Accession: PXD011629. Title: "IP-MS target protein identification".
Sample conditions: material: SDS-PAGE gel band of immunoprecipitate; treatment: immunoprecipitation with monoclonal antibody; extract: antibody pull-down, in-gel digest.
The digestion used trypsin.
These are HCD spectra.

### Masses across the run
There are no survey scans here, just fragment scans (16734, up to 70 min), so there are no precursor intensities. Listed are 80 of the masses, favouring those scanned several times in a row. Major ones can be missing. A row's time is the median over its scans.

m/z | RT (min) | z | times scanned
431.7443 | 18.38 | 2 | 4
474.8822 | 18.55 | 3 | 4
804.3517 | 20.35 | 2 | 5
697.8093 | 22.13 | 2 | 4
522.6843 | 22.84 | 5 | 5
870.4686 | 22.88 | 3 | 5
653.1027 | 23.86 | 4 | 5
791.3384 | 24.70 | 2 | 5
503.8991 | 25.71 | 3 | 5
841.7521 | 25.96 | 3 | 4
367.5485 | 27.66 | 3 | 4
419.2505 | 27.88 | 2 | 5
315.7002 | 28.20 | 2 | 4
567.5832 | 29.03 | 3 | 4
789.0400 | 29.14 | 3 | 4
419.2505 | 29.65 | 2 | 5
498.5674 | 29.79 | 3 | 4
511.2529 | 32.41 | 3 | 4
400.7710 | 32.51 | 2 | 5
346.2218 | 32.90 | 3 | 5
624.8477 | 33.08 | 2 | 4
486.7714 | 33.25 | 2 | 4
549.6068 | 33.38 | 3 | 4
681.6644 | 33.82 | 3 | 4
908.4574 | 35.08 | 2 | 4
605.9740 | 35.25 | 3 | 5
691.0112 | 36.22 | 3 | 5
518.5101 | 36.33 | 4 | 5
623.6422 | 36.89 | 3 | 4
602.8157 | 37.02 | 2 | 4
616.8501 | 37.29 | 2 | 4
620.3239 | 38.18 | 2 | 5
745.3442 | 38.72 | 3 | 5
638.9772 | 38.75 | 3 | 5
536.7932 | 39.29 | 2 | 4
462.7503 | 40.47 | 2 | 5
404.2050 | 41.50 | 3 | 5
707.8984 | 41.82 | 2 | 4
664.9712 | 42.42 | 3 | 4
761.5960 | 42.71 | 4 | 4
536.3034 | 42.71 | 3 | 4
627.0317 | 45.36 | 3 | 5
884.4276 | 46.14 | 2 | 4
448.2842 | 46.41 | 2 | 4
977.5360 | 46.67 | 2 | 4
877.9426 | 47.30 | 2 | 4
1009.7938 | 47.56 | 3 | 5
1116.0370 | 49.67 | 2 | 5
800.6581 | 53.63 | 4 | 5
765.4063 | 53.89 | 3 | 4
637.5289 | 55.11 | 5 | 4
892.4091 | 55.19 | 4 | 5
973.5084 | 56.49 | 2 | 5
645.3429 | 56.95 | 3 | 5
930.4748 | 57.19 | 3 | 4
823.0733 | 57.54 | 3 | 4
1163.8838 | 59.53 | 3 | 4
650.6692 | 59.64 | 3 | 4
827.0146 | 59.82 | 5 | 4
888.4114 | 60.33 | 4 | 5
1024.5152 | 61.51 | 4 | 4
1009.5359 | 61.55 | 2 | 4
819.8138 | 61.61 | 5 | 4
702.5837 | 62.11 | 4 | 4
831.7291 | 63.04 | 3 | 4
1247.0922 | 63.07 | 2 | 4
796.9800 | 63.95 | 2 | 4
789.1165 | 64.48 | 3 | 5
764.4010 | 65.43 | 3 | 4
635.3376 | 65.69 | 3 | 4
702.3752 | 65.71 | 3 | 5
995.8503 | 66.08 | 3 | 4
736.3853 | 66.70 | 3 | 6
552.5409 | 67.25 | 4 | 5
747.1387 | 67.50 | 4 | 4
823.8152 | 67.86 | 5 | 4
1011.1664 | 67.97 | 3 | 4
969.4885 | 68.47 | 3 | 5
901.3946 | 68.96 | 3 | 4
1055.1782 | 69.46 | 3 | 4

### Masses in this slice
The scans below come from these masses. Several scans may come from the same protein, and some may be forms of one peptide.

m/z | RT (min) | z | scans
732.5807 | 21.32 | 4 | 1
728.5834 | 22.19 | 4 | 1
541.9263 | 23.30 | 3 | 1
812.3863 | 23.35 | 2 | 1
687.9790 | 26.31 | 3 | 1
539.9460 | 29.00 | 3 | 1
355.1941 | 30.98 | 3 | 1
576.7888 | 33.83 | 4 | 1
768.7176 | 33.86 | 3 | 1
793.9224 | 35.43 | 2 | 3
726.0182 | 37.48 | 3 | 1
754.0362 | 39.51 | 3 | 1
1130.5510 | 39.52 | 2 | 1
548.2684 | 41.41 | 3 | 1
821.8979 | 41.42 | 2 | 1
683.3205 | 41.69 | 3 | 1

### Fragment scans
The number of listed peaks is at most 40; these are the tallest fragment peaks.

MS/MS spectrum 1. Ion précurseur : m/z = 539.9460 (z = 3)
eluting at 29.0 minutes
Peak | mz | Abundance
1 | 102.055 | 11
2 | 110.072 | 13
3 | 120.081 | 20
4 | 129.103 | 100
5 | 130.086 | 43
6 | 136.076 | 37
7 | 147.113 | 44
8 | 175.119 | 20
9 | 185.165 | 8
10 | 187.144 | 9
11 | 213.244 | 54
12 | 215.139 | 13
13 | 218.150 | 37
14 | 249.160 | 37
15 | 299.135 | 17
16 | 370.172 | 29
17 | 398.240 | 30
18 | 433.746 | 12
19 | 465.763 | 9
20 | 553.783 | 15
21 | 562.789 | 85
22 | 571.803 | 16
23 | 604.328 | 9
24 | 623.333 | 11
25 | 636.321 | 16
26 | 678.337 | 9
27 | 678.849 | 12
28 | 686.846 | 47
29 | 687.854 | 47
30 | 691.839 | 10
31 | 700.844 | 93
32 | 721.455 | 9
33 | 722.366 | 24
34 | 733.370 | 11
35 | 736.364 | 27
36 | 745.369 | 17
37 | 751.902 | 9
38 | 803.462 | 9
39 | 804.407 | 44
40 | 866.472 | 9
Fragment ions:
m/z 147.113: y1 +K
m/z 218.150: y2 +A
m/z 562.789: b9 2+
m/z 636.321: b10 2+ +F
m/z 700.844: b11 2+ +E
m/z 736.364: b12 2+ +A
m/z 129.103: y1-H2O
m/z 130.086: y1-NH3
m/z 553.783: b9-H2O 2+
m/z 691.839: b11-H2O 2+
m/z 102.055: a1
m/z 120.081: immonium F
Assignment: EELRPVREDFEAK
Estimated confidence: probable
Not ruled out: nothing close
Protein: Bridging integrator 3 (BIN3, Q9NQY0, Homo sapiens)

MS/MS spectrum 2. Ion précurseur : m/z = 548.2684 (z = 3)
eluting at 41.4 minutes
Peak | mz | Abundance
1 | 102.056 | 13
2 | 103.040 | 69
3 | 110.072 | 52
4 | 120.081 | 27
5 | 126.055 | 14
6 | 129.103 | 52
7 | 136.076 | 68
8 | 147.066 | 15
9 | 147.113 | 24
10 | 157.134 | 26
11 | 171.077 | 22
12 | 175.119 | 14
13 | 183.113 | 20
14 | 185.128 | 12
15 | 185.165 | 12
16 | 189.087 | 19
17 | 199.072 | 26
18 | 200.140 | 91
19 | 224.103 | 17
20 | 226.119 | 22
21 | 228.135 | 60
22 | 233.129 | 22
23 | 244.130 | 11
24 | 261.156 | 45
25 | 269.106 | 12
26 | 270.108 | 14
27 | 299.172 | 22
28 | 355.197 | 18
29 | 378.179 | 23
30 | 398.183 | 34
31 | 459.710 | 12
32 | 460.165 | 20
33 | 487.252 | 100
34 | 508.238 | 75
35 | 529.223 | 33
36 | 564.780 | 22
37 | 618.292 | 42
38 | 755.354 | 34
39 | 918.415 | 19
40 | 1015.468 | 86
Fragment ions:
m/z 147.113: y1 +K
m/z 261.156: y2 +N
m/z 487.252: y4 +PE
m/z 244.130: y4 2+
m/z 618.292: y5 +M
m/z 755.354: y6 +H
m/z 378.179: y6 2+
m/z 918.415: y7 +Y
m/z 459.710: y7 2+
m/z 1015.468: y8 +P
m/z 508.238: y8 2+
m/z 564.780: y9 2+ +L
m/z 129.103: y1-H2O
m/z 199.072: b2-H2O
m/z 270.108: b3-H2O
m/z 102.056: a1
m/z 189.087: a2
m/z 157.134: int(AL-CO)
m/z 185.128: int(AL)
m/z 200.140: int(LN-CO)
m/z 228.135: int(LN)
m/z 269.106: int(HM)
m/z 299.172: int(ALN)
m/z 398.183: int(PYH)
m/z 529.223: int(PYHM)
m/z 110.072: immonium H
m/z 136.076: immonium Y
Assignment: ESALNLPYHMPENK
Estimated confidence: secure
Not ruled out: nothing close
Protein: Claspin (CLSPN, Q9HAW4, Homo sapiens)

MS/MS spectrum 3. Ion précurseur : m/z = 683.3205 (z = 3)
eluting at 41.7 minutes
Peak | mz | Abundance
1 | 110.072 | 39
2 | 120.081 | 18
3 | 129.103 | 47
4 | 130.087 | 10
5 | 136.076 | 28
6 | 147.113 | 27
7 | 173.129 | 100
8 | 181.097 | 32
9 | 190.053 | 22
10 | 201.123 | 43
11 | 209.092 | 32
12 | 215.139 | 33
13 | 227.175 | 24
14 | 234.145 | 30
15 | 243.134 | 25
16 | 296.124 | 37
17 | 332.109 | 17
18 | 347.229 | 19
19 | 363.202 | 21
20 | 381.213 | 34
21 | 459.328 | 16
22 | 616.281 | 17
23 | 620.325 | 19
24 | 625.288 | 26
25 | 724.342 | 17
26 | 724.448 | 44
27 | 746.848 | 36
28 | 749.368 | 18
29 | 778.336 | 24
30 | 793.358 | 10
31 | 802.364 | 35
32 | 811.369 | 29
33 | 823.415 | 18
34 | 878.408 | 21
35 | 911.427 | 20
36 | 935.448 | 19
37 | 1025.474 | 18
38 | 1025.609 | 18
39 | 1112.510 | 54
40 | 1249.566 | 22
Fragment ions:
m/z 147.113: y1 +K
m/z 234.145: y2 +S
m/z 347.229: y3 +L
m/z 620.325: y6 +GSE
m/z 749.368: y7 +E
m/z 878.408: y8 +E
m/z 1025.474: y9 +F
m/z 1112.510: y10 +S
m/z 1249.566: y11 +H
m/z 625.288: y11 2+
m/z 746.848: y14 2+ +SGV
m/z 811.369: y15 2+ +E
m/z 911.427: y17 2+ +SL
m/z 129.103: y1-H2O
m/z 130.087: y1-NH3
m/z 616.281: y11-H2O 2+
m/z 802.364: y15-H2O 2+
m/z 209.092: b2-H2O
m/z 296.124: b3-H2O
m/z 173.129: int(SL-CO)
m/z 201.123: int(SL)
m/z 215.139: int(LE-CO)
m/z 243.134: int(LE)
m/z 110.072: immonium H
m/z 120.081: immonium F
Assignment: EPSLESGVHSFEEGSELSK
Estimated confidence: secure
Not ruled out: nothing close
Protein: Claspin (CLSPN, Q9HAW4, Homo sapiens)

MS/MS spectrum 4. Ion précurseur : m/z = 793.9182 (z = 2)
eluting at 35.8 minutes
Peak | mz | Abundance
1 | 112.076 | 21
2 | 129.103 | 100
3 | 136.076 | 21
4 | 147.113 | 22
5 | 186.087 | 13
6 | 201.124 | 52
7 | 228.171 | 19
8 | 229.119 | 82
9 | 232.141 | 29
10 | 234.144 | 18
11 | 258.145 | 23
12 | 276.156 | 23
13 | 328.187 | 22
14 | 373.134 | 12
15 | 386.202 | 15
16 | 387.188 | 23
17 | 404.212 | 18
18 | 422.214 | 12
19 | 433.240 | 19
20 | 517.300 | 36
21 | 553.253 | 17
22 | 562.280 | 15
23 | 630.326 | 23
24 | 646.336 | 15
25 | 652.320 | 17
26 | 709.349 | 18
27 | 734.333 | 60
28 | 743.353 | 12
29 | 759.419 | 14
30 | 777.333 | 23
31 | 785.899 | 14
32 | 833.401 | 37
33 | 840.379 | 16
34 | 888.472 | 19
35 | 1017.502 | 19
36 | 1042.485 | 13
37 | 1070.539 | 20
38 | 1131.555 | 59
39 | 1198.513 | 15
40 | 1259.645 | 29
Fragment ions:
m/z 147.113: y1 +K
m/z 276.156: y2 +E
m/z 404.212: y3 +Q
m/z 517.300: y4 +I
m/z 646.336: y5 +E
m/z 759.419: y6 +L
m/z 888.472: y7 +E
m/z 1017.502: y8 +E
m/z 1131.555: y9 +N
m/z 1259.645: y10 +K
m/z 630.326: y10 2+
m/z 229.119: b2 +DL
m/z 328.187: b3 +V
m/z 1070.539: b9
m/z 129.103: y1-H2O
m/z 258.145: y2-H2O
m/z 386.202: y3-H2O
m/z 387.188: y3-NH3
m/z 201.124: a2
m/z 228.171: int(VK)
m/z 373.134: int(NEE)
Assignment: DLVKNEELEIQEK
Estimated confidence: secure
Not ruled out: nothing close
Protein: Claspin (CLSPN, Q9HAW4, Homo sapiens)

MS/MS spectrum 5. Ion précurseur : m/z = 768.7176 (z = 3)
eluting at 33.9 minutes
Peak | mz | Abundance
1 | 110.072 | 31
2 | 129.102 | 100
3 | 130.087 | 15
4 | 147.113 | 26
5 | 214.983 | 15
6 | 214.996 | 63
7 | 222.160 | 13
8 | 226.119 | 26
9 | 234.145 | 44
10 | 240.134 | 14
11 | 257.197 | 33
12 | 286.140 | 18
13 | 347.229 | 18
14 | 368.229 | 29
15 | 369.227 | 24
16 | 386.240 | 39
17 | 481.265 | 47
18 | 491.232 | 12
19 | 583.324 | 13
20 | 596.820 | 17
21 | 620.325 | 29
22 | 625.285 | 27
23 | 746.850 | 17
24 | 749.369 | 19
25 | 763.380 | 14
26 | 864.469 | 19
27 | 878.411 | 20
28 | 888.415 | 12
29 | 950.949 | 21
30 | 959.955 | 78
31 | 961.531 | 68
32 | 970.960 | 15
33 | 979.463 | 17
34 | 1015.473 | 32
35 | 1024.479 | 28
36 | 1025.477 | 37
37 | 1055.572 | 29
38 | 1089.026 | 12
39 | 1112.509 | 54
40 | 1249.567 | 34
Relative to scan 3, the neutral mass is about 256.19 Da heavier. The peaks in common include scan 3's y6, y7, y8, y9, y10, y11, y11 2+ and y14 2+.
Fragment ions:
m/z 147.113: y1 +K
m/z 234.145: y2 +S
m/z 347.229: y3 +L
m/z 620.325: y6 +GSE
m/z 749.369: y7 +E
m/z 878.411: y8 +E
m/z 1025.477: y9 +F
m/z 1112.509: y10 +S
m/z 1249.567: y11 +H
m/z 625.285: y11 2+
m/z 746.850: y14 2+ +SGV
m/z 959.955: y18 2+
m/z 1024.479: y19 2+ +E
m/z 257.197: b2 +KK
m/z 129.102: b2 2+
m/z 386.240: b3 +E
m/z 1055.572: b10
m/z 596.820: b11 2+ +H
m/z 979.463: b18 2+
m/z 130.087: y1-NH3
m/z 950.949: y18-H2O 2+
m/z 1015.473: y19-H2O 2+
m/z 368.229: b3-H2O
m/z 110.072: immonium H
Assignment: KKEPSLESGVHSFEEGSELSK
Estimated confidence: secure
Not ruled out: nothing close
Protein: Claspin (CLSPN, Q9HAW4, Homo sapiens)

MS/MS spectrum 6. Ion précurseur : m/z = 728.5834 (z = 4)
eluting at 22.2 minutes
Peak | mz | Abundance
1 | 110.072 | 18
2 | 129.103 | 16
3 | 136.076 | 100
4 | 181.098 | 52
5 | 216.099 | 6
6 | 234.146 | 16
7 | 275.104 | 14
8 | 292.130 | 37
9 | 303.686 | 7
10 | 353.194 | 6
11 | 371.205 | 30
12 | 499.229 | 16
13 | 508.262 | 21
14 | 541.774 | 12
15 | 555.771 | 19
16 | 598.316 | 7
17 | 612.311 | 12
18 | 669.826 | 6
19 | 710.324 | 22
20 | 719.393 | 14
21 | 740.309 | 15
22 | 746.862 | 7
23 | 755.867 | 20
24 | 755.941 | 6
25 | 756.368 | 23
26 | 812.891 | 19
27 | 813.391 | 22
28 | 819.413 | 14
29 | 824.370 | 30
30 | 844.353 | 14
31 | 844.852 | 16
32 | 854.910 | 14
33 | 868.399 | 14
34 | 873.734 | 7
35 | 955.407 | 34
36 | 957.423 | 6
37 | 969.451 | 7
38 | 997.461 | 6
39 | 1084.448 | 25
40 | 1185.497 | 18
Fragment ions:
m/z 234.146: y2 +SK
m/z 371.205: y3 +H
m/z 508.262: y4 +H
m/z 710.324: y6 +SD
m/z 824.370: y7 +N
m/z 955.407: y8 +M
m/z 1084.448: y9 +E
m/z 1185.497: y10 +T
m/z 844.353: y15 2+
m/z 873.734: y23 3+
m/z 292.130: b2 +YQ
m/z 740.309: b6
m/z 868.399: b7 +K
m/z 997.461: b8 +E
m/z 499.229: b8 2+
m/z 555.771: b9 2+ +I
m/z 612.311: b10 2+ +I
m/z 669.826: b11 2+ +D
m/z 755.867: b13 2+ +TA
m/z 812.891: b14 2+ +N
m/z 129.103: y1-H2O
m/z 353.194: y3-H2O
m/z 275.104: b2-NH3
m/z 746.862: b13-H2O 2+
m/z 854.910: b15-NH3 2+
m/z 969.451: b17-H2O 2+
m/z 216.099: int(QS)
m/z 110.072: immonium H
m/z 136.076: immonium Y
m/z 756.368: b13 2+ iso1
m/z 813.391: b14 2+ iso1
m/z 844.852: y15 2+ iso1
Assignment: YQSSHHKEIIDTANTTEMNSDHHSK via the M+1 peak
Estimated confidence: secure
Not ruled out: nothing close
Protein: Claspin (CLSPN, Q9HAW4, Homo sapiens)

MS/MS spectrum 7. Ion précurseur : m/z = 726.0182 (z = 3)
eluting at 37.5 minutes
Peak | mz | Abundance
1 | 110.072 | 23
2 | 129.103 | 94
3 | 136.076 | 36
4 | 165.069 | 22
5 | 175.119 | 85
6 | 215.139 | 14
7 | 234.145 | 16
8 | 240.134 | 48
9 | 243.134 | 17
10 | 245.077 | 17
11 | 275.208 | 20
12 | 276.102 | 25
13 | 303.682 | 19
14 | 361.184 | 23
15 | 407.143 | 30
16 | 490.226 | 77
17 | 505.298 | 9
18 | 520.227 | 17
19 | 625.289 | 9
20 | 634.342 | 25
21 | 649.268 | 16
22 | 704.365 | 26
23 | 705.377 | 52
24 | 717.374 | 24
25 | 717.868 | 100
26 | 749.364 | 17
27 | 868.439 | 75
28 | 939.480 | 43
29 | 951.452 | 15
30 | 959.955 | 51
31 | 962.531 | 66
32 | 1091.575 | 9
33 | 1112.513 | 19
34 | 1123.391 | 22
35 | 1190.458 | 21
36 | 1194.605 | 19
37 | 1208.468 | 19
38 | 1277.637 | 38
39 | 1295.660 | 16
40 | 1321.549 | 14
Relative to scan 3, the neutral mass is about 128.09 Da heavier. Shared peaks include that scan's y2, y7, y10 and y11 2+.
Fragment ions:
m/z 234.145: y2 +SK
m/z 749.364: y7
m/z 1112.513: y10 +SFE
m/z 625.289: y11 2+ +H
m/z 959.955: y18 2+
m/z 129.103: y1-H2O
m/z 951.452: y18-NH3 2+
m/z 240.134: b2-H2O
m/z 110.072: immonium H
Assignment: KEPSLESGVHSFEEGSELSK
Estimated confidence: probable
Not ruled out: nothing close
Protein: Claspin (CLSPN, Q9HAW4, Homo sapiens)
Probable second peptide in the scan: M[Oxidation]QMLEDEDDLAYAETEKK (3+, m/z 725.65): y2 275.208, b2 276.102, b3 407.143, y4 505.298, b4 520.227, y5 634.342, b5 649.268, y6 705.377, y7 868.439, y8 939.480, b9 1123.391

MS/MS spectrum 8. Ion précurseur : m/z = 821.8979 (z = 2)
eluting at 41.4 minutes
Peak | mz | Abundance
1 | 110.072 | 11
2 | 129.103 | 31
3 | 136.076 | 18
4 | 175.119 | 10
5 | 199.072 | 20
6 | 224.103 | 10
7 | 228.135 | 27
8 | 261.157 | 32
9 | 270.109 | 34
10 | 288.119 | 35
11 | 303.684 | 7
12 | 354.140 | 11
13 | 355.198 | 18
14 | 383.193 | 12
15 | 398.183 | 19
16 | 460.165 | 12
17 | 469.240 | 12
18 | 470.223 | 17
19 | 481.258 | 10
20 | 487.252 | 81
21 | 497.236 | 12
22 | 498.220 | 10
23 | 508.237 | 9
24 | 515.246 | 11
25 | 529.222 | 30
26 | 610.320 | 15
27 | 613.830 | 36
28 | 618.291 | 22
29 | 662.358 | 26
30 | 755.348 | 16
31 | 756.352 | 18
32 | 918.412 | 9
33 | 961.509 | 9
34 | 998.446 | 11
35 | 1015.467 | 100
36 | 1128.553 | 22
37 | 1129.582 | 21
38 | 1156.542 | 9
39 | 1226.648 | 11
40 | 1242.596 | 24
The same neutral mass as scan 2, in a different charge state and at about the same time. The peaks in common include that scan's y2, y4, y5, y6, y7, y8 and y8 2+.
Fragment ions:
m/z 261.157: y2 +NK
m/z 487.252: y4 +PE
m/z 618.291: y5 +M
m/z 755.348: y6 +H
m/z 918.412: y7 +Y
m/z 1015.467: y8 +P
m/z 508.237: y8 2+
m/z 1128.553: y9 +L
m/z 1242.596: y10 +N
m/z 288.119: b3 +ESA
m/z 515.246: b5 +LN
m/z 1156.542: b10
m/z 129.103: y1-H2O
m/z 469.240: y4-H2O
m/z 470.223: y4-NH3
m/z 998.446: y8-NH3
m/z 199.072: b2-H2O
m/z 270.109: b3-H2O
m/z 383.193: b4-H2O
m/z 497.236: b5-H2O
m/z 498.220: b5-NH3
m/z 610.320: b6-H2O
m/z 228.135: int(LN)
m/z 398.183: int(PYH)
m/z 529.222: int(PYHM)
m/z 110.072: immonium H
m/z 136.076: immonium Y
Assignment: ESALNLPYHMPENK
Estimated confidence: secure
Not ruled out: nothing close
Protein: Claspin (CLSPN, Q9HAW4, Homo sapiens)

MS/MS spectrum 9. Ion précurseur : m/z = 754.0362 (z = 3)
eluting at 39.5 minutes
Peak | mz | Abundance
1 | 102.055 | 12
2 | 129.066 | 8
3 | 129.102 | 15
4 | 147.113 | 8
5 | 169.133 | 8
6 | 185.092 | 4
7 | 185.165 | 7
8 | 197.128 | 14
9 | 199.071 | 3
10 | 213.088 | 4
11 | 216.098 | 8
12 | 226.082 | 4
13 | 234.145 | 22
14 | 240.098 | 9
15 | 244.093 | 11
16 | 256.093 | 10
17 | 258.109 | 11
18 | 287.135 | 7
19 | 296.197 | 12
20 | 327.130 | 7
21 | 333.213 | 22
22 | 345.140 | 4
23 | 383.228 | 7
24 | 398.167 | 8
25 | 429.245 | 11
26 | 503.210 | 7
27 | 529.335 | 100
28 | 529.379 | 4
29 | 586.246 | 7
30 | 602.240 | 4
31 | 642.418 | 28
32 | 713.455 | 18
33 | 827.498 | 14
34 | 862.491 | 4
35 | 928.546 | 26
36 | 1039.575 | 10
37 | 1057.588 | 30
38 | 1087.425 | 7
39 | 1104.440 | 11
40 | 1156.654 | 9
Fragment ions:
m/z 147.113: y1 +K
m/z 234.145: y2 +S
m/z 333.213: y3 +V
m/z 529.335: y5 +PV
m/z 642.418: y6 +L
m/z 713.455: y7 +A
m/z 827.498: y8 +N
m/z 928.546: y9 +T
m/z 1057.588: y10 +E
m/z 1156.654: y11 +V
m/z 503.210: b5
m/z 1104.440: b11
m/z 129.102: y1-H2O
m/z 1039.575: y10-H2O
m/z 256.093: b3-H2O
m/z 586.246: b6-H2O
m/z 1087.425: b11-NH3
m/z 129.066: int(GA)
m/z 169.133: int(PV-CO)
m/z 197.128: int(PV)
m/z 216.098: int(TN)
m/z 226.082: int(EN-H2O)
m/z 240.098: int(EQ-H2O)
m/z 244.093: int(EN)
m/z 258.109: int(EQ)
m/z 287.135: int(TNA)
m/z 296.197: int(PVV)
m/z 327.130: int(SEQ-H2O)
m/z 345.140: int(SEQ)
m/z 383.228: int(PVVS)
m/z 102.055: immonium E
Assignment: GSEQTTGAENEVETNALPVVSK
Estimated confidence: secure
Not ruled out: nothing close
Protein: Claspin (CLSPN, Q9HAW4, Homo sapiens)

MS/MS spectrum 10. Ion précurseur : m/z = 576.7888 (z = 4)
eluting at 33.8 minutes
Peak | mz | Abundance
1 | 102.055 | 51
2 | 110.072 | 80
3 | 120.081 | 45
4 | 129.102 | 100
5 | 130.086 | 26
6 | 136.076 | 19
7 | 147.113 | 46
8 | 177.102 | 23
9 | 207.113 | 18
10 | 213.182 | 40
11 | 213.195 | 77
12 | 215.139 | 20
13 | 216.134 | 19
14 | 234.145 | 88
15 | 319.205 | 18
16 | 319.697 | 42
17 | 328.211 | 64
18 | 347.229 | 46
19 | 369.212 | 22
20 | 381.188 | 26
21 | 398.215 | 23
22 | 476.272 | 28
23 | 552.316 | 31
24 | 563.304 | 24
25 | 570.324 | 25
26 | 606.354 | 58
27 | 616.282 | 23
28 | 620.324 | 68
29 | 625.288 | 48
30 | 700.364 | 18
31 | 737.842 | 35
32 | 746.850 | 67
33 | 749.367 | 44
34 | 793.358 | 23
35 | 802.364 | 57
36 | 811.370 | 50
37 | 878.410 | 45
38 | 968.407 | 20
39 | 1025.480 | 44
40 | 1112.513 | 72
The same neutral mass as scan 5, in a different charge state and at about the same time. The peaks in common include scan 5's y3, y6, y7, y8, y9, y10, y11 2+ and y14 2+.
Fragment ions:
m/z 147.113: y1 +K
m/z 234.145: y2 +S
m/z 347.229: y3 +L
m/z 476.272: y4 +E
m/z 563.304: y5 +S
m/z 620.324: y6 +G
m/z 749.367: y7 +E
m/z 878.410: y8 +E
m/z 1025.480: y9 +F
m/z 1112.513: y10 +S
m/z 625.288: y11 2+ +H
m/z 746.850: y14 2+ +SGV
m/z 811.370: y15 2+ +E
m/z 129.102: b2 2+ +KK
m/z 570.324: b5 +EPS
m/z 398.215: b11 3+
m/z 130.086: y1-NH3
m/z 216.134: y2-H2O
m/z 616.282: y11-H2O 2+
m/z 737.842: y14-H2O 2+
m/z 802.364: y15-H2O 2+
m/z 369.212: b3-NH3
m/z 552.316: b5-H2O
m/z 381.188: int(SGVH)
m/z 102.055: immonium E
m/z 110.072: immonium H
m/z 120.081: immonium F
Assignment: KKEPSLESGVHSFEEGSELSK
Estimated confidence: secure
Not ruled out: nothing close
Protein: Claspin (CLSPN, Q9HAW4, Homo sapiens)

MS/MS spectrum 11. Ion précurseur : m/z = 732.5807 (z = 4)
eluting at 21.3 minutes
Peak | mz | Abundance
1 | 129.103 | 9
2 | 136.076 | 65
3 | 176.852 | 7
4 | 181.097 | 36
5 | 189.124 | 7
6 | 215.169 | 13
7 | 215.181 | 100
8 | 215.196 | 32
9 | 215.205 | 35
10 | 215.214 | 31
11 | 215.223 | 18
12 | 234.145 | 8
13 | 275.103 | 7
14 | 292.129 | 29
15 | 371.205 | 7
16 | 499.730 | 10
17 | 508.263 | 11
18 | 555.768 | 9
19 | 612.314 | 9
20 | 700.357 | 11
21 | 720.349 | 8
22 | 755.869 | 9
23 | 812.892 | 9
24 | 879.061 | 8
Fragment ions:
m/z 234.145: y2 +SK
m/z 371.205: y3 +H
m/z 508.263: y4 +H
m/z 879.061: y23 3+
m/z 292.129: b2 +YQ
m/z 555.768: b9 2+
m/z 612.314: b10 2+ +I
m/z 720.349: b12 2+ +DT
m/z 755.869: b13 2+ +A
m/z 812.892: b14 2+ +N
m/z 129.103: y1-H2O
m/z 275.103: b2-NH3
m/z 136.076: immonium Y
Assignment: YQSSHHKEIIDTANTTEM[Oxidation]NSDHHSK via the M+1 peak
Estimated confidence: probable
Not ruled out: nothing close
Protein: Claspin (CLSPN, Q9HAW4, Homo sapiens)

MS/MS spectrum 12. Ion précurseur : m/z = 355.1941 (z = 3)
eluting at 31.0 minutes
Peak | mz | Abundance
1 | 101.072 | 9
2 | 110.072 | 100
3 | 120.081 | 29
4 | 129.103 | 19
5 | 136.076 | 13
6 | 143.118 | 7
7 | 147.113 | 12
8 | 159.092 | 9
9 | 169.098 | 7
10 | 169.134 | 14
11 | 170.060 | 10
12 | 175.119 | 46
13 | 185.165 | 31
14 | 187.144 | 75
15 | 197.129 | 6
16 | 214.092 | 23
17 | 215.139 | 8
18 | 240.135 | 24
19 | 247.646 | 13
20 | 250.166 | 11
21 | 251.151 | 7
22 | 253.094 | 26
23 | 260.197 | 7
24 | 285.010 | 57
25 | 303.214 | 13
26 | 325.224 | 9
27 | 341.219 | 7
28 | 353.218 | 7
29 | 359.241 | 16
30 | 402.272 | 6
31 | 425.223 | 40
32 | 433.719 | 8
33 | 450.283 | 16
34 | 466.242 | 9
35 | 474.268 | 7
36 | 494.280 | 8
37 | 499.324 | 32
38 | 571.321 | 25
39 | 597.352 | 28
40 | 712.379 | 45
Fragment ions:
m/z 175.119: y1 +R
m/z 303.214: y2 +K
m/z 450.283: y3 +F
m/z 597.352: y4 +F
m/z 712.379: y5 +D
m/z 425.223: y6 2+ +H
m/z 215.139: b2 +TI
m/z 197.129: b2-H2O
m/z 187.144: a2
m/z 251.151: int(IH)
m/z 253.094: int(HD)
m/z 110.072: immonium H
m/z 120.081: immonium F
Assignment: TIHDFFKR
Estimated confidence: secure
Not ruled out: nothing close
Protein: Claspin (CLSPN, Q9HAW4, Homo sapiens)

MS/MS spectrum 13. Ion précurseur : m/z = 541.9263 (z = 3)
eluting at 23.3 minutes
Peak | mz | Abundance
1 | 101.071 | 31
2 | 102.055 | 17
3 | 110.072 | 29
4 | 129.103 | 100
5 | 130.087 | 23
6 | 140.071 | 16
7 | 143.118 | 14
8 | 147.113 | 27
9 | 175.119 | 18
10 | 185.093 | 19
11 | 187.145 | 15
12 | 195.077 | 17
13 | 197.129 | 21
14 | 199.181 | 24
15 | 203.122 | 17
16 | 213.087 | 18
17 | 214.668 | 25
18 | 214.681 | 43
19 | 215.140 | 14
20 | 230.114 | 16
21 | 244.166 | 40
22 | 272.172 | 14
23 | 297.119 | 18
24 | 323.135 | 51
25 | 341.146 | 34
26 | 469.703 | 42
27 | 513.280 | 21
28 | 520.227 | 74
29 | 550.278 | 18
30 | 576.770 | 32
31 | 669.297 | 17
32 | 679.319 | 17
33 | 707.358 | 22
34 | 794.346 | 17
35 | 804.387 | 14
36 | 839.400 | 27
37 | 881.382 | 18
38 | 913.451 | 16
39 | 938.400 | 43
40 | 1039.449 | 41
Fragment ions:
m/z 147.113: y1 +K
m/z 550.278: y4 +SC[Carbamidomethyl]R
m/z 679.319: y5 +E
m/z 794.346: y6 +D
m/z 881.382: y7 +S
m/z 938.400: y8 +G
m/z 469.703: y8 2+
m/z 1039.449: y9 +T
m/z 520.227: y9 2+
m/z 576.770: y10 2+ +I
m/z 129.103: y1-H2O
m/z 130.087: y1-NH3
m/z 213.087: b2-H2O
m/z 341.146: b3-H2O
m/z 102.055: a1
m/z 101.071: immonium Q
Assignment: ETQIITGSDESC[Carbamidomethyl]RK
Estimated confidence: secure
Not ruled out: nothing close
Protein: Claspin (CLSPN, Q9HAW4, Homo sapiens)

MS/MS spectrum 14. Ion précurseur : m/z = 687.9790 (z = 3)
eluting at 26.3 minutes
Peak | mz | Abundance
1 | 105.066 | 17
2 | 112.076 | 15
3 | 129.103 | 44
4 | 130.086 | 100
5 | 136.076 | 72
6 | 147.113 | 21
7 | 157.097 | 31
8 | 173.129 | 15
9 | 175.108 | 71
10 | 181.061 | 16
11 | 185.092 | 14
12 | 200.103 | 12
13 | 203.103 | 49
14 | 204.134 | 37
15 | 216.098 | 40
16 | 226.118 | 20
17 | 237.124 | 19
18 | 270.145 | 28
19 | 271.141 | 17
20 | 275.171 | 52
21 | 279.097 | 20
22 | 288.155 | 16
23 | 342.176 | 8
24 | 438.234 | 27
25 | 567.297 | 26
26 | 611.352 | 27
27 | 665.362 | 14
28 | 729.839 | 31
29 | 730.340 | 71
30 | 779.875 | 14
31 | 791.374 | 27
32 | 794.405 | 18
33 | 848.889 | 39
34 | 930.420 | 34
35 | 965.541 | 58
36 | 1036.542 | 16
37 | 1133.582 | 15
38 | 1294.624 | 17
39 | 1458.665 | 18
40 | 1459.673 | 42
Fragment ions:
m/z 147.113: y1 +K
m/z 204.134: y2 +G
m/z 275.171: y3 +A
m/z 438.234: y4 +Y
m/z 665.362: y6 +NL
m/z 794.405: y7 +E
m/z 1036.542: y9 +NK
m/z 1294.624: y11 +EE
m/z 791.374: y14 2+ +SAE
m/z 848.889: y15 2+ +D
m/z 930.420: y16 2+ +Y
m/z 203.103: b2 +TT
m/z 129.103: y1-H2O
m/z 130.086: y1-NH3
m/z 185.092: b2-H2O
m/z 175.108: a2
m/z 279.097: int(YD)
m/z 136.076: immonium Y
Assignment: TTYDSAEEENKENLYAGK
Estimated confidence: secure
Not ruled out: nothing close
Protein: Claspin (CLSPN, Q9HAW4, Homo sapiens)

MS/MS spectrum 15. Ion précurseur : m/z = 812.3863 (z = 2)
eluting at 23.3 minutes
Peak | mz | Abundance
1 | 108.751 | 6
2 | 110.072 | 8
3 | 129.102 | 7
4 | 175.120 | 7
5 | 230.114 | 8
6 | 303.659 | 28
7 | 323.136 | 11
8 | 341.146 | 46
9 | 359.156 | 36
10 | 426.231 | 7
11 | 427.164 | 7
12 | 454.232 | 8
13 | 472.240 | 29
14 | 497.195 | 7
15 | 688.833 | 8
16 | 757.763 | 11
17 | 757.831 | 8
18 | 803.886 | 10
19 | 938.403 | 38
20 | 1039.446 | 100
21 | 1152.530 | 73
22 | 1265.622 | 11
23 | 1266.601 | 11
Fragment ions:
m/z 938.403: y8
m/z 1039.446: y9 +T
m/z 1152.530: y10 +I
m/z 1265.622: y11 +I
m/z 359.156: b3 +ETQ
m/z 472.240: b4 +I
m/z 129.102: y1-H2O
m/z 688.833: y12-NH3 2+
m/z 341.146: b3-H2O
m/z 454.232: b4-H2O
m/z 230.114: int(TQ)
Assignment: ETQIITGSDESC[Carbamidomethyl]RK
Estimated confidence: probable
Not ruled out: nothing close
Protein: Claspin (CLSPN, Q9HAW4, Homo sapiens)

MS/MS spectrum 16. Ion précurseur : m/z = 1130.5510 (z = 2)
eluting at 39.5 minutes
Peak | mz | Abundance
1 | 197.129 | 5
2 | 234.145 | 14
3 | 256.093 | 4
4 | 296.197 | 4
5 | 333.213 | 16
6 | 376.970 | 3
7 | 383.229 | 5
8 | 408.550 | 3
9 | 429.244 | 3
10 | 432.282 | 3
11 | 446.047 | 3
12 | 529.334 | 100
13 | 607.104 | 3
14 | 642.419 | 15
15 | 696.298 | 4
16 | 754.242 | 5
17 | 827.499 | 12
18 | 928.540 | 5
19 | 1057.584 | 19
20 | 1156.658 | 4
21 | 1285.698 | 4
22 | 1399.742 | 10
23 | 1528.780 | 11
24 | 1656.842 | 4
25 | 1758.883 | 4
Same neutral mass as scan 9, in a different charge state and at about the same time. Shared peaks include scan 9's y2, y3, y5, y6, y8, y9, y10 and y11.
Fragment ions:
m/z 234.145: y2 +SK
m/z 333.213: y3 +V
m/z 432.282: y4 +V
m/z 529.334: y5 +P
m/z 642.419: y6 +L
m/z 827.499: y8 +NA
m/z 928.540: y9 +T
m/z 1057.584: y10 +E
m/z 1156.658: y11 +V
m/z 1285.698: y12 +E
m/z 1399.742: y13 +N
m/z 1528.780: y14 +E
m/z 1656.842: y16 +GA
m/z 256.093: b3-H2O
m/z 197.129: int(PV)
m/z 296.197: int(PVV)
m/z 383.229: int(PVVS)
Assignment: GSEQTTGAENEVETNALPVVSK
Estimated confidence: secure
Not ruled out: nothing close
Protein: Claspin (CLSPN, Q9HAW4, Homo sapiens)

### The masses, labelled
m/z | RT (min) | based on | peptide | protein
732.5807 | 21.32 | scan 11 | YQSSHHKEIIDTANTTEM[Oxidation]NSDHHSK via the M+1 peak | CLSPN
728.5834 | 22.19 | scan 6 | YQSSHHKEIIDTANTTEMNSDHHSK via the M+1 peak | CLSPN
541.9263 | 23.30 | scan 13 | ETQIITGSDESC[Carbamidomethyl]RK | CLSPN
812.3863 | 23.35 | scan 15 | ETQIITGSDESC[Carbamidomethyl]RK | CLSPN
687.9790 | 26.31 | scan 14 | TTYDSAEEENKENLYAGK | CLSPN
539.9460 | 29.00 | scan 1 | EELRPVREDFEAK | BIN3
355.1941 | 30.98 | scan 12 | TIHDFFKR | CLSPN
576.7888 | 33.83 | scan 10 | KKEPSLESGVHSFEEGSELSK | CLSPN
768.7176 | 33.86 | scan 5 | KKEPSLESGVHSFEEGSELSK | CLSPN
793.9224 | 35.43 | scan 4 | DLVKNEELEIQEK | CLSPN
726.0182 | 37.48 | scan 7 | KEPSLESGVHSFEEGSELSK | CLSPN
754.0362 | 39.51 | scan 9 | GSEQTTGAENEVETNALPVVSK | CLSPN
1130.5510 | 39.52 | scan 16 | GSEQTTGAENEVETNALPVVSK | CLSPN
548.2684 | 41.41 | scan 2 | ESALNLPYHMPENK | CLSPN
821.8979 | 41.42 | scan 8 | ESALNLPYHMPENK | CLSPN
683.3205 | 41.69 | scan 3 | EPSLESGVHSFEEGSELSK | CLSPN

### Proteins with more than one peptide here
- Scans 2, 3, 4, 5, 6, 7, 8, 9, 10, 11, 12, 13, 14, 15 and 16: 10 peptides of Claspin (CLSPN, Q9HAW4, Homo sapiens). These scans cover residues 79-96, 249-269, 299-320 and 339-412 of its 1339 residues.